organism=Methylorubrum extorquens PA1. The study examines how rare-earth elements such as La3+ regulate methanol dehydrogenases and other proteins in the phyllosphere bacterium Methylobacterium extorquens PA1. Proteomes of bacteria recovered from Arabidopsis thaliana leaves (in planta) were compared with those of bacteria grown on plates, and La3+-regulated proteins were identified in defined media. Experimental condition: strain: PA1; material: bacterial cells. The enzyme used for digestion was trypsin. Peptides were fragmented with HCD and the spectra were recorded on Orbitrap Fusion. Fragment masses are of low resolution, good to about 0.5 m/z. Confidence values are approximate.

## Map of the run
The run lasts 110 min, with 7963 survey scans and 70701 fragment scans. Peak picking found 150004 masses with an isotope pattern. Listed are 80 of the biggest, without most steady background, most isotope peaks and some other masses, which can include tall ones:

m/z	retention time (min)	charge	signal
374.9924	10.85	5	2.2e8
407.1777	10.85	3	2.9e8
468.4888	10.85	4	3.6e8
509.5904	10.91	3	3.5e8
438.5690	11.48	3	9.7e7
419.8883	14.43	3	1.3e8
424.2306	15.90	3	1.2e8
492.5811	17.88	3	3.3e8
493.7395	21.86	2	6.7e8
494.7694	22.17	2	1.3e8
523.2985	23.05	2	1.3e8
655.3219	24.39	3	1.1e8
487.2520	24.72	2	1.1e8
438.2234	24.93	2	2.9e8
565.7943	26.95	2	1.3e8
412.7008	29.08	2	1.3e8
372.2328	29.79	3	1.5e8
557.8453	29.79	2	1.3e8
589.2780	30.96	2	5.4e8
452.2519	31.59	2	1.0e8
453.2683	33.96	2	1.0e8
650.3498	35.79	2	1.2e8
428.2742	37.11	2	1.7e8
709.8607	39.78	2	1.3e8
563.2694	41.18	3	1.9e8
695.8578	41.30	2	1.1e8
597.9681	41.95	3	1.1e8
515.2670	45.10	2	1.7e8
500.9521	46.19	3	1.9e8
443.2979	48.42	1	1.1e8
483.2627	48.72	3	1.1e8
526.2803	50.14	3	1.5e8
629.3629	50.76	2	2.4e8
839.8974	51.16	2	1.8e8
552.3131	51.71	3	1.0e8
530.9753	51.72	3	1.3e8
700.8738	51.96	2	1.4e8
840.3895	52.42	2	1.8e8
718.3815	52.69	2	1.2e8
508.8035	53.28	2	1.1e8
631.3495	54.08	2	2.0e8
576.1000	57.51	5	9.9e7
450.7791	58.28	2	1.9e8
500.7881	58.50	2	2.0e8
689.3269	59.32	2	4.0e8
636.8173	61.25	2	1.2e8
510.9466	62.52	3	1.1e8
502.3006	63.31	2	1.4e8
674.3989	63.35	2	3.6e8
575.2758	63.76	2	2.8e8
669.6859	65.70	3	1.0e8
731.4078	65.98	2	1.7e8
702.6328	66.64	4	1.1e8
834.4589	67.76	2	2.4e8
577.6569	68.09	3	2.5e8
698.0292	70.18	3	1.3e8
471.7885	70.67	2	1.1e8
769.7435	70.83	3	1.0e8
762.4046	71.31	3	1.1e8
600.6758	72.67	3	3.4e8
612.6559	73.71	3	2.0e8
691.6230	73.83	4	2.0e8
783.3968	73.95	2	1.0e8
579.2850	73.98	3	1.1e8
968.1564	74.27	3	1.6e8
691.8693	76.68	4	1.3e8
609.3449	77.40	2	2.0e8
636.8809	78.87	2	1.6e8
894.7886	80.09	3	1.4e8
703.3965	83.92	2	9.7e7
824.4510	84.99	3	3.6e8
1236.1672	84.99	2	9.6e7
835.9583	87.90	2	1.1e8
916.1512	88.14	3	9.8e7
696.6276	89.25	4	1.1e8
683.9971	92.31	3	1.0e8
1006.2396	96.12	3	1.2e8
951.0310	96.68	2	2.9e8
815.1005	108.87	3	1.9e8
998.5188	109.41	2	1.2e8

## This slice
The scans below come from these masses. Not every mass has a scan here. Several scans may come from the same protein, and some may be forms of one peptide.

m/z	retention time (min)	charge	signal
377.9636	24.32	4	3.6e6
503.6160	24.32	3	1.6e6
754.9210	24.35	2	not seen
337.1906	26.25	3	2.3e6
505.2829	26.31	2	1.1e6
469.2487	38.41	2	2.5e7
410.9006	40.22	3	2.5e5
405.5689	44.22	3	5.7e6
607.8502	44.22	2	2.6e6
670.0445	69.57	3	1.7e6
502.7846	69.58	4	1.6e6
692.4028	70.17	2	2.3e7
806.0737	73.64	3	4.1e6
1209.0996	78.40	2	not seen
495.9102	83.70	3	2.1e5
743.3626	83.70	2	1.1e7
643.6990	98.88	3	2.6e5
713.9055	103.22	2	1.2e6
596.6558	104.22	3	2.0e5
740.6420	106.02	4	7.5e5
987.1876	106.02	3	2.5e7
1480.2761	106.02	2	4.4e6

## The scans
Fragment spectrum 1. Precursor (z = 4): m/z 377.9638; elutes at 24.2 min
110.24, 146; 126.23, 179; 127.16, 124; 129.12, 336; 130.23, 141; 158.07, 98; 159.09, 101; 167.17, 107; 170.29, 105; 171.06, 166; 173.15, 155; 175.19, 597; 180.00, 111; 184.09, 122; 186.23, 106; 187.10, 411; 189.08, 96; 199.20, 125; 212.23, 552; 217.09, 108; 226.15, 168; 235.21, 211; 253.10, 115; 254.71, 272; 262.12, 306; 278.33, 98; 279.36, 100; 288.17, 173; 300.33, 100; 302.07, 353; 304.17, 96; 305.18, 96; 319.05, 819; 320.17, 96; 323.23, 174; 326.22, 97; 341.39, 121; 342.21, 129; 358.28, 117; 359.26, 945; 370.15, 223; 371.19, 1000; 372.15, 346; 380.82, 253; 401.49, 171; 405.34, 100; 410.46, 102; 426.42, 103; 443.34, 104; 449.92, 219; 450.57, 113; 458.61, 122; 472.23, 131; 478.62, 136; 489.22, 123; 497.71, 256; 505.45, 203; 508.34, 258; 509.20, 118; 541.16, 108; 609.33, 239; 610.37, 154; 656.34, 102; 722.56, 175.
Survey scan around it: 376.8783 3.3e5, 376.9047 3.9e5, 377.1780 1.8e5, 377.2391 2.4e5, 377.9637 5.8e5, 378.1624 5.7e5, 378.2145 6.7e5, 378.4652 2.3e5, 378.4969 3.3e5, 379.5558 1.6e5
Fragment annotation:
y1 +R 175.19
y3 +PV 371.19
y4 +H 508.34
y5 +T 609.33
y8++ +TWI 505.45
y1-NH3 158.07
a2 173.15
W immonium 159.09
y4 iso1 509.20
Proposed peptide: ISGNKTWITHPVR (99%)
Source protein: Acyl-CoA dehydrogenase family protein (KEC54_12600, A0AAX3WN27, Methylorubrum extorquens)

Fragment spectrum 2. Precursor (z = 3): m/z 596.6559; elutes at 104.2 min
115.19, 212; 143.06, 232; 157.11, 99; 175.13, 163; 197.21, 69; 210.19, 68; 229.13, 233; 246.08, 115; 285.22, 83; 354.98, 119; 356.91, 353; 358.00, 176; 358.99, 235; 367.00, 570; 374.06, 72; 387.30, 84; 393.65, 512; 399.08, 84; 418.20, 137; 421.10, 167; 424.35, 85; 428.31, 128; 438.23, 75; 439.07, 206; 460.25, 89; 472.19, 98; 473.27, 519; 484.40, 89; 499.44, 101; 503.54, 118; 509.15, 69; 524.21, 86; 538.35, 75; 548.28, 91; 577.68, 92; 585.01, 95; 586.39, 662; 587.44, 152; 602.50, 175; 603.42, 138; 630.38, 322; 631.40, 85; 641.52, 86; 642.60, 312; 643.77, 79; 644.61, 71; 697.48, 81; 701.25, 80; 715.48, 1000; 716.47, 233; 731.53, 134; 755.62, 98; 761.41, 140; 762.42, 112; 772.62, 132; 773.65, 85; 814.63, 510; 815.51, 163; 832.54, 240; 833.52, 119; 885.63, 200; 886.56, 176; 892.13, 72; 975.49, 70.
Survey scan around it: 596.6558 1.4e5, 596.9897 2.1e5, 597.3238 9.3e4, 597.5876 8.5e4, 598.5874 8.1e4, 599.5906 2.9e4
Fragment annotation:
y1 +R 175.13
y2 +A 246.08
y4 +NI 473.27
y5 +I 586.39
y7 +VE 814.63
y8 +A 885.63
y9++ +M 509.15
b1 +[+43.0058]-V 143.06
b6 641.52
y1-H2O 157.11
y2-NH3 or b4++ 229.13
y6 or b13++ 715.48
y5 iso1 587.44
y7 iso1 815.51
Proposed peptide: [+43.0058]-VADKLAMMAVEINIAR (70%) / VADK[+43.0058]LAMMAVEINIAR (15%)
Same sequence; the site is what is uncertain.
Source protein: Acyl-CoA dehydrogenase family protein (KEC54_12600, A0AAX3WN27, Methylorubrum extorquens)

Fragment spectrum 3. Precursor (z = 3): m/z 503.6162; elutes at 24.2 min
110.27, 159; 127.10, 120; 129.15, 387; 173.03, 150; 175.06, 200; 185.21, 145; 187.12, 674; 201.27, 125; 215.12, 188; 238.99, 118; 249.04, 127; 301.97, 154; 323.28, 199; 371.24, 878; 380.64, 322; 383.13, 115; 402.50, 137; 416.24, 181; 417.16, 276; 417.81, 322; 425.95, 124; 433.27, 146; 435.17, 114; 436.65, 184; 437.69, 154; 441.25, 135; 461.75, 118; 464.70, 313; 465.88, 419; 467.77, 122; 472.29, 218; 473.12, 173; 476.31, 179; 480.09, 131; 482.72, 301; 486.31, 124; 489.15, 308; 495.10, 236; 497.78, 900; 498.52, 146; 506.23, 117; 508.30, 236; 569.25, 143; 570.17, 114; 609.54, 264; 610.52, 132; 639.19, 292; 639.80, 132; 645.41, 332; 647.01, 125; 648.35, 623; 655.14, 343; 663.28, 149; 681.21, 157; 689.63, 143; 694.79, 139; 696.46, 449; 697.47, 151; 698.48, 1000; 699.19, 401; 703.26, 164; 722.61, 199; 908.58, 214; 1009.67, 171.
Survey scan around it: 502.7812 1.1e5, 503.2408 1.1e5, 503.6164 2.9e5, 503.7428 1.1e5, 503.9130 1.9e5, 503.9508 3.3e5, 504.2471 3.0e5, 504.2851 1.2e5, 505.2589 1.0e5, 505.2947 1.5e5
Same neutral mass as scan 1, in a different charge state and at about the same time. The peaks in common include that scan's y1, y3 and y4.
Fragment annotation:
y1 +R 175.06
y3 +PV 371.24
y4 +H 508.30
y6 +IT 722.61
y7 +W 908.58
y8 +T 1009.67
y9++ +K 569.25
y11++ +GN 655.14
y12++ +S 698.48
y12+++ 465.88
b2 +IS 201.27
a2 173.03
y5 or b11-H2O++ 609.54
precursor-H2O+++ 497.78
H immonium 110.27
Proposed peptide: ISGNKTWITHPVR (99%)
Source protein: Acyl-CoA dehydrogenase family protein (KEC54_12600, A0AAX3WN27, Methylorubrum extorquens)

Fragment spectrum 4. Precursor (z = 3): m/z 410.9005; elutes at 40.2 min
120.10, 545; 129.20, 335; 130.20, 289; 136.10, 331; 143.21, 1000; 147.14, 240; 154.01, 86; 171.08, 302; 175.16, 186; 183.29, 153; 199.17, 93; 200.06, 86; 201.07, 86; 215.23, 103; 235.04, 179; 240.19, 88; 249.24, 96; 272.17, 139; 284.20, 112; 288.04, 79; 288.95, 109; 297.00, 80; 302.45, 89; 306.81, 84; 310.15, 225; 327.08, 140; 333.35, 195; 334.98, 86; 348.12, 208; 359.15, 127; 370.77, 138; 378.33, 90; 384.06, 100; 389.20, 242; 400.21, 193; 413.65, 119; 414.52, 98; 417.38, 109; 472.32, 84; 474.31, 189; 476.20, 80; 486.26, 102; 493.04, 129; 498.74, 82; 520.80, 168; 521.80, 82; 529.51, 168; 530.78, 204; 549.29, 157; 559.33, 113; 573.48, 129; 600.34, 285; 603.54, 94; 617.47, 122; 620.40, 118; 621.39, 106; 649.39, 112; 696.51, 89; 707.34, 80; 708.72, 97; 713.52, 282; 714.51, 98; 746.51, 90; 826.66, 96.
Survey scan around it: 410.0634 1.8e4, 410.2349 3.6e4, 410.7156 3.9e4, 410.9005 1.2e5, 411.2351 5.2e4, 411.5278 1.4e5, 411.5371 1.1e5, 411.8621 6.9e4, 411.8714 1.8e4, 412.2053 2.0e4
Fragment annotation:
y1 +R 175.16
y2 +P 272.17
y3 +K 400.21
y5 +AE 600.34
y6 +I 713.52
y9++ +SM[+15.9949]L 530.78
b2 +GL 171.08
b3-H2O 240.19
a2 143.21
y6 iso1 714.51
Proposed peptide: GLSM[+15.9949]LIAEKPR (99%)
Source protein: Acyl-CoA dehydrogenase family protein (KEC54_12600, A0AAX3WN27, Methylorubrum extorquens)

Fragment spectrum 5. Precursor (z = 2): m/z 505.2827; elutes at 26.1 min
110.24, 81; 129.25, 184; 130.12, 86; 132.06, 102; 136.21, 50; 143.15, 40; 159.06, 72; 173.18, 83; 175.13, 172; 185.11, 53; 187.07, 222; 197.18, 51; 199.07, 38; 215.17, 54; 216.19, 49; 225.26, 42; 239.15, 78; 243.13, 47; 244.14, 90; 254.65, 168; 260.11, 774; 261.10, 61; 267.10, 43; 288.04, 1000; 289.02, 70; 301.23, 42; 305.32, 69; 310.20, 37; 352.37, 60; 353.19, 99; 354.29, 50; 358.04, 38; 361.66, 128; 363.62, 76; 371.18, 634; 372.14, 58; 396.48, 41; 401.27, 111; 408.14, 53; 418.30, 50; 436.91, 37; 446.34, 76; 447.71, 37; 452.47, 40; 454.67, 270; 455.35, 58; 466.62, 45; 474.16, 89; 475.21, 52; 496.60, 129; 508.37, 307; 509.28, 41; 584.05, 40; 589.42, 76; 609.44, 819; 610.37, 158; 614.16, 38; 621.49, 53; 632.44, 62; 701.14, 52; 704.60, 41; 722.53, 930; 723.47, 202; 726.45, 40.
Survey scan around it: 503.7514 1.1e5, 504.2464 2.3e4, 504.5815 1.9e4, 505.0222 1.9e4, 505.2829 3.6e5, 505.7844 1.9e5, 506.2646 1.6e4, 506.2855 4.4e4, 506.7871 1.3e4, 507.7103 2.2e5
Against scan 1, this peptide measures about 499.28 Da lighter. The peaks in common include that scan's y1, y3, y4 and y5.
Fragment annotation:
y1 +R 175.13
y3 +PV 371.18
y4 +H 508.37
y4++ 254.65
y5 +T 609.44
y6 +I 722.53
y6++ 361.66
y7++ +W 454.67
b2 +TW 288.04
b3 +I 401.27
b5-H2O 621.49
a2 260.11
precursor-H2O++ 496.60
H immonium 110.24
W immonium 159.06
y3 iso1 372.14
y4 iso1 509.28
y5 iso1 610.37
y6 iso1 723.47
Proposed peptide: TWITHPVR (99%)
Source protein: Acyl-CoA dehydrogenase family protein (KEC54_12600, A0AAX3WN27, Methylorubrum extorquens)

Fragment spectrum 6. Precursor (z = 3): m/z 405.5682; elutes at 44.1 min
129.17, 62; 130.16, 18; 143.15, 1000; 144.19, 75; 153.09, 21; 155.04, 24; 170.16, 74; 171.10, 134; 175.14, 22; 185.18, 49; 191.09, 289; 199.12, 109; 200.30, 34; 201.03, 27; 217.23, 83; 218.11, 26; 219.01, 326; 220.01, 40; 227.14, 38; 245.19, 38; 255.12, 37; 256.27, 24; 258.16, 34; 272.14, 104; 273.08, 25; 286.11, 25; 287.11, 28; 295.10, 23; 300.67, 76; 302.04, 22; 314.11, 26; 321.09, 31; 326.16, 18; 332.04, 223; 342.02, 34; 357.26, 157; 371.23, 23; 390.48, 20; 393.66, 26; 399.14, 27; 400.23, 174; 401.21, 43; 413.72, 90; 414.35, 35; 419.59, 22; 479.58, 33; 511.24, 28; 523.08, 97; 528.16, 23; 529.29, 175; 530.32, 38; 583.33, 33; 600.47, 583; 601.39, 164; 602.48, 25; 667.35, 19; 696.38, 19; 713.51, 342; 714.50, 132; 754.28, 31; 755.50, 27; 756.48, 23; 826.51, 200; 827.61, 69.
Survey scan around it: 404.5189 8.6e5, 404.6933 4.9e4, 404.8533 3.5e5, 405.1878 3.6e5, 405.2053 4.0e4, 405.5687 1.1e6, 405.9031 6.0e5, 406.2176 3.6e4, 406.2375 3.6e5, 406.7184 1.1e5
Relative to scan 4, the neutral mass is about 16.00 Da lighter. Recurring here: that scan's b2, y1, y2, y3, y5 and y6. Moved by the same mass, divided by the ion's charge: scan 4's y9++ to 523.08.
Fragment annotation:
y1 +R 175.14
y2 +P 272.14
y3 +K 400.23
y4 +E 529.29
y5 +A 600.47
y5++ 300.67
y6 +I 713.51
y6++ 357.26
y7 +L 826.51
y7++ 413.72
y9++ +SM 523.08
b2 +GL 171.10
b3 +S 258.16
y2-NH3 255.12
y4-H2O 511.24
b2-H2O 153.09
a2 143.15
y3 iso1 401.21
y4 iso1 530.32
y5 iso1 601.39
y6 iso1 714.50
y7 iso1 827.61
Proposed peptide: GLSMLIAEKPR (99%)
Source protein: Acyl-CoA dehydrogenase family protein (KEC54_12600, A0AAX3WN27, Methylorubrum extorquens)

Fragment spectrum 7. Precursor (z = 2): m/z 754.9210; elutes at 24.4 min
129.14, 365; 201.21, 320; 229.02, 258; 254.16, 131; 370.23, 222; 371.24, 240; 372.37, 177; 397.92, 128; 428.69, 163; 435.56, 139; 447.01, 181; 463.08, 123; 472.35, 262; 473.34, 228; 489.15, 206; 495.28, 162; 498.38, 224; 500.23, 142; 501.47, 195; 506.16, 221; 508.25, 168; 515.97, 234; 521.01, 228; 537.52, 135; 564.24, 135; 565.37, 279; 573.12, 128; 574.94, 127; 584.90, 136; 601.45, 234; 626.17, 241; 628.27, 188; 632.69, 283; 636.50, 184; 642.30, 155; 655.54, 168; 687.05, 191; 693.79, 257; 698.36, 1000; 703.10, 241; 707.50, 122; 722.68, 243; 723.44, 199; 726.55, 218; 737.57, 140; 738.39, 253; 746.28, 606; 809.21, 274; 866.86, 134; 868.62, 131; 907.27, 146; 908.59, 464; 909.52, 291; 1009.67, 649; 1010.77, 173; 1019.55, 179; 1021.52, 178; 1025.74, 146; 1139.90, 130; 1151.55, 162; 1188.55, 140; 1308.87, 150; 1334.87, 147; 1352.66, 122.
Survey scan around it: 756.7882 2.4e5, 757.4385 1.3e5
The same neutral mass as scan 3, at another charge and at about the same time. The peaks in common include scan 3's b2, y3, y4, y7, y8 and y12++.
Fragment annotation:
y3 +PVR 371.24
y4 +H 508.25
y7 +WIT 908.59
y8 +T 1009.67
y11 +GNK 1308.87
y12++ +S 698.36
b2 +IS 201.21
b5 +GNK 500.23
b6 +T 601.45
b9++ +WIT 501.47
b12 +HPV 1334.87
a5 472.35
precursor-H2O++ 746.28
y7 iso1 909.52
y8 iso1 1010.77
Proposed peptide: ISGNKTWITHPVR (99%)
Source protein: Acyl-CoA dehydrogenase family protein (KEC54_12600, A0AAX3WN27, Methylorubrum extorquens)

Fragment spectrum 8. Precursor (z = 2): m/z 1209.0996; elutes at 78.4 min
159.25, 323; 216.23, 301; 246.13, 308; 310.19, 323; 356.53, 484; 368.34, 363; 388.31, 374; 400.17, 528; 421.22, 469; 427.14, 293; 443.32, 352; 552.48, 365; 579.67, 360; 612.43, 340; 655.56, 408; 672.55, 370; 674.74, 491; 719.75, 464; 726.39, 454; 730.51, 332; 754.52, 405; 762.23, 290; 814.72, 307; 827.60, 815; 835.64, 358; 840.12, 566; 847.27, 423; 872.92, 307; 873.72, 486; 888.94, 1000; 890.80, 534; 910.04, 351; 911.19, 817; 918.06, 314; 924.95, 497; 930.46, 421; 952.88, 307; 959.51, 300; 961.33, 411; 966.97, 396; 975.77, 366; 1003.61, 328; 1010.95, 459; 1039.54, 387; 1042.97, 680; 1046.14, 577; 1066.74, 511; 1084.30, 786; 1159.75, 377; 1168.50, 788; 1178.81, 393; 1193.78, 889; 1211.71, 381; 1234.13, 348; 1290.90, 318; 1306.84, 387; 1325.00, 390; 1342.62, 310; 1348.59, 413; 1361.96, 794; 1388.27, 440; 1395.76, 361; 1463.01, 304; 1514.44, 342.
Fragment annotation:
y2 +YK 310.19
y4 +LE 552.48
y7 +GFA 827.60
y11 1193.78
y12 +I 1306.84
y22++ 1159.75
b13 1361.96
W immonium 159.25
Proposed peptide: VAWAAADNALQIHGGN[+0.9840]GFALEYK (35%)
Source protein: Acyl-CoA dehydrogenase family protein (KEC54_12600, A0AAX3WN27, Methylorubrum extorquens), if the peptide is right

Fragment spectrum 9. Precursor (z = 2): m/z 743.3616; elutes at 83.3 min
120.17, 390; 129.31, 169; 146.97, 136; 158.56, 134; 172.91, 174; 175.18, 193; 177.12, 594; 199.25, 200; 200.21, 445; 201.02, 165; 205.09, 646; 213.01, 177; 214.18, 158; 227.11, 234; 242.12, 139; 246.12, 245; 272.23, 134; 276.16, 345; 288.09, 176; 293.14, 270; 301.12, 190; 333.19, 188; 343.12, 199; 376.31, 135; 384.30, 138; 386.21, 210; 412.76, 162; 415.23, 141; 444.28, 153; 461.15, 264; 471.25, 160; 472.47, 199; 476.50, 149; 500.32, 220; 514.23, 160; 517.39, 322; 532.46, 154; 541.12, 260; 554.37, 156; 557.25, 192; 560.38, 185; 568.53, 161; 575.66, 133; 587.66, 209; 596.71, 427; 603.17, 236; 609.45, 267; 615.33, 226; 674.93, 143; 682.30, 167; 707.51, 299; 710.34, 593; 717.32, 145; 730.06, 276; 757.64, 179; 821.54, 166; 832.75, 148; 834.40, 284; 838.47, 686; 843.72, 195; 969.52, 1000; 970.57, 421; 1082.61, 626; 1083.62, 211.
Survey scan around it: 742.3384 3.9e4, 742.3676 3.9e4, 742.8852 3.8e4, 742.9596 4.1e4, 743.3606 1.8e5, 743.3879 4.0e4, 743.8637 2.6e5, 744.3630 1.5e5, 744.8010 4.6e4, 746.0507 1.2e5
Fragment annotation:
y1 +R 175.18
y2 +A 246.12
y3 +S 333.19
y5 +FE 609.45
y6 +T 710.34
y7 +Q 838.47
y8 +M 969.52
y9 +L 1082.61
b2 +GF 205.09
b3 +A 276.16
b5 +QL 517.39
y4-H2O 444.28
b4-H2O 386.21
b5-NH3 500.32
a2 177.12
a4 376.31
F immonium 120.17
y8 iso1 970.57
y9 iso1 1083.62
Proposed peptide: GFAQLMQTFESAR (99%)
Source protein: Acyl-CoA dehydrogenase family protein (KEC54_12600, A0AAX3WN27, Methylorubrum extorquens)

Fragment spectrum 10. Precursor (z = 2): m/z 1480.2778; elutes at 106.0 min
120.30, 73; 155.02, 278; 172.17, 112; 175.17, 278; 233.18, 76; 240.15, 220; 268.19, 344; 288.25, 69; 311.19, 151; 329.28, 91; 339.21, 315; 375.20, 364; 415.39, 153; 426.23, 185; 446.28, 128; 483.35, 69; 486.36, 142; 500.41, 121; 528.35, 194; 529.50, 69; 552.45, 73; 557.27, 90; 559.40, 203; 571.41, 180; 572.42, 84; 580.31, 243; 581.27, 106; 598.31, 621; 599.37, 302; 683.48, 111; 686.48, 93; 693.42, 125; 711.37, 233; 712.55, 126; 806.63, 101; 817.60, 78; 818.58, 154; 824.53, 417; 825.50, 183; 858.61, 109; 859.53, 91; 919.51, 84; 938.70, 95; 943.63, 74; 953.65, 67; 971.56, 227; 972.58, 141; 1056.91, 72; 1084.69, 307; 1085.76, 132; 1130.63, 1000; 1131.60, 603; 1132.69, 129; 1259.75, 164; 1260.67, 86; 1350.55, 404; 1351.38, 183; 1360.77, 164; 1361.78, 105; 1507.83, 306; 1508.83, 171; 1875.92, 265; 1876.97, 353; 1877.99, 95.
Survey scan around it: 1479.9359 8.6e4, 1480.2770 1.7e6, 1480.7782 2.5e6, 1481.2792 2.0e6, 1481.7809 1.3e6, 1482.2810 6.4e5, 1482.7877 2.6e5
Fragment annotation:
y1 +R 175.17
y2 +L 288.25
y3 +S 375.20
y4 +A 446.28
y5 +L 559.40
y8 +GSD 818.58
y9 +T 919.51
y11 +PN 1130.63
y12 +E 1259.75
y13 +T 1360.77
y14 +F 1507.83
y18 1875.92
y18++ 938.70
y27++ 1350.55
b4 415.39
b5 +I 528.35
b7 +AS 686.48
b9 +GD 858.61
b10 +I 971.56
b11 +L 1084.69
b10-H2O 953.65
a2 233.18
a5 500.41
a6 571.41
a10 943.63
b5 iso1 529.50
b10 iso1 972.58
b11 iso1 1085.76
y11 iso1 1131.60
y12 iso1 1260.67
y13 iso1 1361.78
y14 iso1 1508.83
y18 iso1 1876.97
Proposed peptide: FLPGIASGDILPTAVFTEPNTGSDLASLR (99%)
Source protein: Acyl-CoA dehydrogenase family protein (KEC54_12600, A0AAX3WN27, Methylorubrum extorquens)

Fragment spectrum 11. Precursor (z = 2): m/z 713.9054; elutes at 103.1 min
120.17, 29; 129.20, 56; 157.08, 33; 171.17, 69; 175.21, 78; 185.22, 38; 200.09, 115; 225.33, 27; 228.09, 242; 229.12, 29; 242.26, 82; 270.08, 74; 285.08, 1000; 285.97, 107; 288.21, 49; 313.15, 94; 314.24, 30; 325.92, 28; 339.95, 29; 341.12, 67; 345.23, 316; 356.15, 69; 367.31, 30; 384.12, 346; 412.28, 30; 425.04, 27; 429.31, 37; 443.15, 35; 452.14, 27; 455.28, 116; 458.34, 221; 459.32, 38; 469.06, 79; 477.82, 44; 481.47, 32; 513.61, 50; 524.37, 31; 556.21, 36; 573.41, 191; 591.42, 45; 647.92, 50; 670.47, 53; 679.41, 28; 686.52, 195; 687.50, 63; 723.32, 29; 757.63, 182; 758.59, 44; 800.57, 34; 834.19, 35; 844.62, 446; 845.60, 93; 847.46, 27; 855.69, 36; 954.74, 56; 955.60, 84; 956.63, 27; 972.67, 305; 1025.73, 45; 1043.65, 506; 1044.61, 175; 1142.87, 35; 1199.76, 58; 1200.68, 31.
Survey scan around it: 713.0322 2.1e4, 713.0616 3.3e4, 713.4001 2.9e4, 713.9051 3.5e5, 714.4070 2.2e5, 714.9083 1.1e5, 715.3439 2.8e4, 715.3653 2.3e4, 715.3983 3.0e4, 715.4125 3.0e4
Fragment annotation:
y1 +R 175.21
y2 +L 288.21
y3 +G 345.23
y4 +I 458.34
y5 +D 573.41
y6 +L 686.52
y7 +A 757.63
y8 +S 844.62
y9 +Q 972.67
y10 +A 1043.65
y11 +V 1142.87
y12 +G 1199.76
b2 +[+43.0058]-AI 228.09
b3 +G 285.08
b4 +V 384.12
b5 +A 455.28
b7 +QS 670.47
y1-H2O 157.08
y9-H2O 954.74
y9-NH3 955.60
y10-H2O 1025.73
b8-H2O 723.32
a2 200.09
a4 356.15
y4 iso1 459.32
y6 iso1 687.50
y7 iso1 758.59
y8 iso1 845.60
y9-NH3 iso1 956.63
y10 iso1 1044.61
y12 iso1 1200.68
Proposed peptide: [+43.0058]-AIGVAQSALDIGLR (85%)
Source protein: Acyl-CoA dehydrogenase family protein (KEC54_12600, A0AAX3WN27, Methylorubrum extorquens)

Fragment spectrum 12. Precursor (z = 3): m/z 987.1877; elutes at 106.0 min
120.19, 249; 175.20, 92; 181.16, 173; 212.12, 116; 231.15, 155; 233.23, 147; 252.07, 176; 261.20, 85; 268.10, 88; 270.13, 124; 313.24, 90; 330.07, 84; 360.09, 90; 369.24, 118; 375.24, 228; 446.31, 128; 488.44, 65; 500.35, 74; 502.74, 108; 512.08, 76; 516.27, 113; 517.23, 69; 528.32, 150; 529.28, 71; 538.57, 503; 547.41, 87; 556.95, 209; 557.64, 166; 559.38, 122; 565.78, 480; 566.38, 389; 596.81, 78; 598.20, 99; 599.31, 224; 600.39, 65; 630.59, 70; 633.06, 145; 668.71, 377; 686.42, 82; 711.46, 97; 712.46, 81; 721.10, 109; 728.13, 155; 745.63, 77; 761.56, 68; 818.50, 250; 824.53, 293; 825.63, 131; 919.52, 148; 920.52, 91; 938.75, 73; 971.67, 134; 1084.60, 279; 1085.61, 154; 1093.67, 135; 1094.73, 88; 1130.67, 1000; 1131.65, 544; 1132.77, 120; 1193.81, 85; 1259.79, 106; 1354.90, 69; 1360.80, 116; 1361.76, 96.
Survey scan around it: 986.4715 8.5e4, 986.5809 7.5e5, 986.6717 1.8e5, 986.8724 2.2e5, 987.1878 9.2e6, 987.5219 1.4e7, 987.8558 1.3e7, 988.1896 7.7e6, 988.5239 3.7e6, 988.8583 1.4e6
Same neutral mass as scan 10, at another charge and at about the same time. The peaks in common include that scan's y4, y5, y8, y9, y11, y12, y13 and y18++.
Fragment annotation:
y1 +R 175.20
y3 +SL 375.24
y4 +A 446.31
y5 +L 559.38
y7 +SD 761.56
y8 +G 818.50
y9 +T 919.52
y11 +PN 1130.67
y11++ 565.78
y12 +E 1259.79
y12++ 630.59
y13 +T 1360.80
y18++ 938.75
b2 +FL 261.20
b5 +PGI 528.32
b6 +A 599.31
b7 +S 686.42
b10 +GDI 971.67
b11 +L 1084.60
y2-H2O 270.13
y14-H2O++ 745.63
b14-H2O++ 668.71
a2 233.23
a5 500.35
F immonium 120.19
b5 iso1 529.28
b6 iso1 600.39
y9 iso1 920.52
b11 iso1 1085.61
y11 iso1 1131.65
y13 iso1 1361.76
Proposed peptide: FLPGIASGDILPTAVFTEPNTGSDLASLR (99%)
Source protein: Acyl-CoA dehydrogenase family protein (KEC54_12600, A0AAX3WN27, Methylorubrum extorquens)

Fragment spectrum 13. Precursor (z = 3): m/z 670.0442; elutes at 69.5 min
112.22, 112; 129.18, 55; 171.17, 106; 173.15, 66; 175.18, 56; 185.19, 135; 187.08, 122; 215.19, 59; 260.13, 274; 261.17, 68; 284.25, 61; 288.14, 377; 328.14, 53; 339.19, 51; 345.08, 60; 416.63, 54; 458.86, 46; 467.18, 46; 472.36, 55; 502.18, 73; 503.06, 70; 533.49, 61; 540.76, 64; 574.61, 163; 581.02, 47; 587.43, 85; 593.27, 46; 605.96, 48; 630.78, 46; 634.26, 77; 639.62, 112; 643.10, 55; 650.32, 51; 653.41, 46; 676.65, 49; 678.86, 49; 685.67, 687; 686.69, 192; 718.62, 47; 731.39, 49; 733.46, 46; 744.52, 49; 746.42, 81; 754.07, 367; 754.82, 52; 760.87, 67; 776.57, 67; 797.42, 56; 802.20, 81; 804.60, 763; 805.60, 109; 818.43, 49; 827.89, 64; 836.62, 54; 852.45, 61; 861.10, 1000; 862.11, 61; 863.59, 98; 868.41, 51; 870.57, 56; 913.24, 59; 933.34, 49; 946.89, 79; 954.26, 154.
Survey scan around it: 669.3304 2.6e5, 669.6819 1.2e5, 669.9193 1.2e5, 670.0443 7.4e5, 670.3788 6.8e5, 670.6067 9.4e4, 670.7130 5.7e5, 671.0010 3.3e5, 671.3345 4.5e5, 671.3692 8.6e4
Against scan 5, the neutral mass is about 998.56 Da heavier. The peaks in common include scan 5's b2 and y1. Shifted by that mass, divided by the ion's charge: scan 5's y4++ to 754.07 (y13++ here), y6++ to 861.10 (y15++ here), y7++ to 954.26 (y16++ here).
Fragment annotation:
y1 +R 175.18
y5 587.43
y12++ 685.67
y13++ +H 754.07
y14++ +T 804.60
y15++ +I 861.10
y15+++ 574.61
y16++ +W 954.26
b2 +TW 288.14
b4 +IT 502.18
a2 260.13
Proposed peptide: TWITHPVRADIMTVLVR (99%)
Source protein: Acyl-CoA dehydrogenase family protein (KEC54_12600, A0AAX3WN27, Methylorubrum extorquens)

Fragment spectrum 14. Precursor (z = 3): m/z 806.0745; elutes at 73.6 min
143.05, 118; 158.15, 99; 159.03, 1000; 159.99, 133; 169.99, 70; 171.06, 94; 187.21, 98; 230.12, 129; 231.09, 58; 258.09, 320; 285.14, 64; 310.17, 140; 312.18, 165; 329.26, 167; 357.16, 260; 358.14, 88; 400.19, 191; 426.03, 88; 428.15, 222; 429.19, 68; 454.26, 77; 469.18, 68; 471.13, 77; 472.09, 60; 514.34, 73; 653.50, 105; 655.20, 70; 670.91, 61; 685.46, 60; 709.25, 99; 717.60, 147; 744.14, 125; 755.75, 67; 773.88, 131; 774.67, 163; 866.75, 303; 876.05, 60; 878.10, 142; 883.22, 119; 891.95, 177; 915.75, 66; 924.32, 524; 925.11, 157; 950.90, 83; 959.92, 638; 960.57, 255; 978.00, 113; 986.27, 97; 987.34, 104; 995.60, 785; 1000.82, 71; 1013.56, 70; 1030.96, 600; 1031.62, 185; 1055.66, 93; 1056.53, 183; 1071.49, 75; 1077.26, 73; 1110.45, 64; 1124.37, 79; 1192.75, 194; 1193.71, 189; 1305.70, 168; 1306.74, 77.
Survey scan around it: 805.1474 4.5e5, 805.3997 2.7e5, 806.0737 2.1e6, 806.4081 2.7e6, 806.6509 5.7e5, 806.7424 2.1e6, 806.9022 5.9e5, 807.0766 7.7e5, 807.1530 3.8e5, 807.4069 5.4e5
Fragment annotation:
y2 +YK 310.17
y5++ +ALE 312.18
y10 1055.66
y11 +H 1192.75
y12 +I 1305.70
y12++ 653.50
y13++ +Q 717.60
y14++ +L 773.88
y16++ +NA 866.75
y17++ +D 924.32
y18++ +A 959.92
y20++ +AA 1030.96
b2 +VA 171.06
b3 +W 357.16
b4 +A 428.15
b7 +AAD 685.46
a2 143.05
a3 329.26
a4 or b8++ 400.19
W immonium 159.03
b3 iso1 358.14
b4 iso1 429.19
y12 iso1 1306.74
Proposed peptide: VAWAAADNALQIHGGNGFALEYK (99%)
Source protein: Acyl-CoA dehydrogenase family protein (KEC54_12600, A0AAX3WN27, Methylorubrum extorquens)

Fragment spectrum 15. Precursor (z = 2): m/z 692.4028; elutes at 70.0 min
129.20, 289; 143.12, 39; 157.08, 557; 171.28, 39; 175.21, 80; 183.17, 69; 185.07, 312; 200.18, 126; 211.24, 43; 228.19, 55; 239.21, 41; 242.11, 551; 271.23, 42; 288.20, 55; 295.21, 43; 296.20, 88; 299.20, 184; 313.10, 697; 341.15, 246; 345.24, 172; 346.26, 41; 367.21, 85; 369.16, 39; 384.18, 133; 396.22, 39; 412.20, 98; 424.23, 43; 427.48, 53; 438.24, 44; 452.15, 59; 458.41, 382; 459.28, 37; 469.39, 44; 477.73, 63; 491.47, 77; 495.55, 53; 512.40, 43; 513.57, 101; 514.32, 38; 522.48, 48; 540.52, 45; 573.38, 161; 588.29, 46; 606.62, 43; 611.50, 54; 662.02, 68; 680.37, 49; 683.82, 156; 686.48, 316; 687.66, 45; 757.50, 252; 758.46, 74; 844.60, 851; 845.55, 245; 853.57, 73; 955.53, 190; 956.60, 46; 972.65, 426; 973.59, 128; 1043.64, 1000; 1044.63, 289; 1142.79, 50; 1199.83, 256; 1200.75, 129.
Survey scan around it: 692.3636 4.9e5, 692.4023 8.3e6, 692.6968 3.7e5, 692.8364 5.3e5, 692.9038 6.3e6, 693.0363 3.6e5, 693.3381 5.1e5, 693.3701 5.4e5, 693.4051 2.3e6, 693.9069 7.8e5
Against scan 11, the neutral mass is about 43.01 Da lighter. Recurring here: that scan's y5, y6, y7, y8, y9, y10, y11 and y12. Moved by the same mass: that scan's b2 to 185.07, b3 to 242.11, b4 to 341.15, b5 to 412.20.
Fragment annotation:
y1 +R 175.21
y2 +L 288.20
y3 +G 345.24
y4 +I 458.41
y5 +D 573.38
y6 +L 686.48
y7 +A 757.50
y8 +S 844.60
y9 +Q 972.65
y10 +A 1043.64
y11 +V 1142.79
y12 +G 1199.83
b2 +AI 185.07
b3 +G 242.11
b4 +V 341.15
b5 +A 412.20
b6 +Q 540.52
y2-NH3 271.23
y9-NH3 955.53
y10-H2O++ 513.57
b8-H2O 680.37
a5 384.18
a6 512.40
a2 or y1-H2O 157.08
y4 iso1 459.28
y6 iso1 687.66
y7 iso1 758.46
y8 iso1 845.55
y9-NH3 iso1 956.60
y9 iso1 973.59
y10 iso1 1044.63
y12 iso1 1200.75
Proposed peptide: AIGVAQSALDIGLR (99%)
Source protein: Acyl-CoA dehydrogenase family protein (KEC54_12600, A0AAX3WN27, Methylorubrum extorquens)

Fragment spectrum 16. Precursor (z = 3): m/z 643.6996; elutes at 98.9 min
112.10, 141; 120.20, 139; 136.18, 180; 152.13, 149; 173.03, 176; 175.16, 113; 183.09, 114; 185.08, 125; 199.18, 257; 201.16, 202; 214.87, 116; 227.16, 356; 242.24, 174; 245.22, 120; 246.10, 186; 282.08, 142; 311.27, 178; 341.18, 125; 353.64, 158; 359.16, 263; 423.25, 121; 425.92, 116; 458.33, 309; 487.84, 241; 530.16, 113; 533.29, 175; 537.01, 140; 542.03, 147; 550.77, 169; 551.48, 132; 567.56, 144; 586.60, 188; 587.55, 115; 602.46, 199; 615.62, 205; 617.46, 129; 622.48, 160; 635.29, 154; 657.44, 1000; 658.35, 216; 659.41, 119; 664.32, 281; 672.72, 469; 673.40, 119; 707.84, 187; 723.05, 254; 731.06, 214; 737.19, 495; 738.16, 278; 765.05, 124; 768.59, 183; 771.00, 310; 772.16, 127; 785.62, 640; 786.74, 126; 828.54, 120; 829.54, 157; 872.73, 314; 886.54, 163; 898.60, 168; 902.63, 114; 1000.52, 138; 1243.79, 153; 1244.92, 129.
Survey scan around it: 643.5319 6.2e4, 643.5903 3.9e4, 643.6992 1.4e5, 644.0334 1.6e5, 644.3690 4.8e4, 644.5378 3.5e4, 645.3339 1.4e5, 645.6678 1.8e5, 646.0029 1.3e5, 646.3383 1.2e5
Fragment annotation:
y1 +R 175.16
y2 +A 246.10
y3 +I 359.16
y4 +V 458.33
y5 +Q 586.60
y6 +A 657.44
y7 +Q 785.62
y8 +I 898.60
b2 +IL 227.16
b9 902.63
b13++ 672.72
y3-H2O 341.18
a2 199.18
F immonium 120.20
y6 iso1 658.35
y7 iso1 786.74
Proposed peptide: ILSIFEGAAEIQAQVIAR (99%)
Source protein: Acyl-CoA dehydrogenase family protein (KEC54_12600, A0AAX3WN27, Methylorubrum extorquens)

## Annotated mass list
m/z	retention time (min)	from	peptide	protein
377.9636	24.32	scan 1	ISGNKTWITHPVR	Acyl-CoA dehydrogenase family protein (A0AAX3WN27)
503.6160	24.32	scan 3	ISGNKTWITHPVR	Acyl-CoA dehydrogenase family protein (A0AAX3WN27)
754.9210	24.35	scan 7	ISGNKTWITHPVR	Acyl-CoA dehydrogenase family protein (A0AAX3WN27)
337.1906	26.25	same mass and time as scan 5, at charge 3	TWITHPVR	Acyl-CoA dehydrogenase family protein (A0AAX3WN27)
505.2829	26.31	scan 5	TWITHPVR	Acyl-CoA dehydrogenase family protein (A0AAX3WN27)
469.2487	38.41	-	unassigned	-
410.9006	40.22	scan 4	GLSM[+15.9949]LIAEKPR	Acyl-CoA dehydrogenase family protein (A0AAX3WN27)
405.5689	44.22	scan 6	GLSMLIAEKPR	Acyl-CoA dehydrogenase family protein (A0AAX3WN27)
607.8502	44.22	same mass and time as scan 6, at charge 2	GLSMLIAEKPR	Acyl-CoA dehydrogenase family protein (A0AAX3WN27)
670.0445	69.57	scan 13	TWITHPVRADIMTVLVR	Acyl-CoA dehydrogenase family protein (A0AAX3WN27)
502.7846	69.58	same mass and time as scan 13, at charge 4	TWITHPVRADIMTVLVR	Acyl-CoA dehydrogenase family protein (A0AAX3WN27)
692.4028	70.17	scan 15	AIGVAQSALDIGLR	Acyl-CoA dehydrogenase family protein (A0AAX3WN27)
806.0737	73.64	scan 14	VAWAAADNALQIHGGNGFALEYK	Acyl-CoA dehydrogenase family protein (A0AAX3WN27)
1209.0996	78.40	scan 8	VAWAAADNALQIHGGN[+0.9840]GFALEYK (only a guess)	Acyl-CoA dehydrogenase family protein (A0AAX3WN27), if the peptide is right
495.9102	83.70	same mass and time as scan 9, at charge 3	GFAQLMQTFESAR	Acyl-CoA dehydrogenase family protein (A0AAX3WN27)
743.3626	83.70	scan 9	GFAQLMQTFESAR	Acyl-CoA dehydrogenase family protein (A0AAX3WN27)
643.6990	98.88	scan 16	ILSIFEGAAEIQAQVIAR	Acyl-CoA dehydrogenase family protein (A0AAX3WN27)
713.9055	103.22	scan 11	[+43.0058]-AIGVAQSALDIGLR	Acyl-CoA dehydrogenase family protein (A0AAX3WN27)
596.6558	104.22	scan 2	[+43.0058]-VADKLAMMAVEINIAR (site uncertain)	Acyl-CoA dehydrogenase family protein (A0AAX3WN27)
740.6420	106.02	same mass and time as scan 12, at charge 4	FLPGIASGDILPTAVFTEPNTGSDLASLR	Acyl-CoA dehydrogenase family protein (A0AAX3WN27)
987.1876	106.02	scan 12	FLPGIASGDILPTAVFTEPNTGSDLASLR	Acyl-CoA dehydrogenase family protein (A0AAX3WN27)
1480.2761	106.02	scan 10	FLPGIASGDILPTAVFTEPNTGSDLASLR	Acyl-CoA dehydrogenase family protein (A0AAX3WN27)

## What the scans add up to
- Scans 1, 2, 3, 4, 5, 6, 7, 9, 10, 11, 12, 13, 14, 15 and 16: 10 peptides of Acyl-CoA dehydrogenase family protein (KEC54_12600, A0AAX3WN27, Methylorubrum extorquens). These scans cover residues 282-310, 322-343, 353-363, 413-425, 432-445, 463-478, 508-530 and 540-557 of its 562 residues. Scan 8 may belong here too.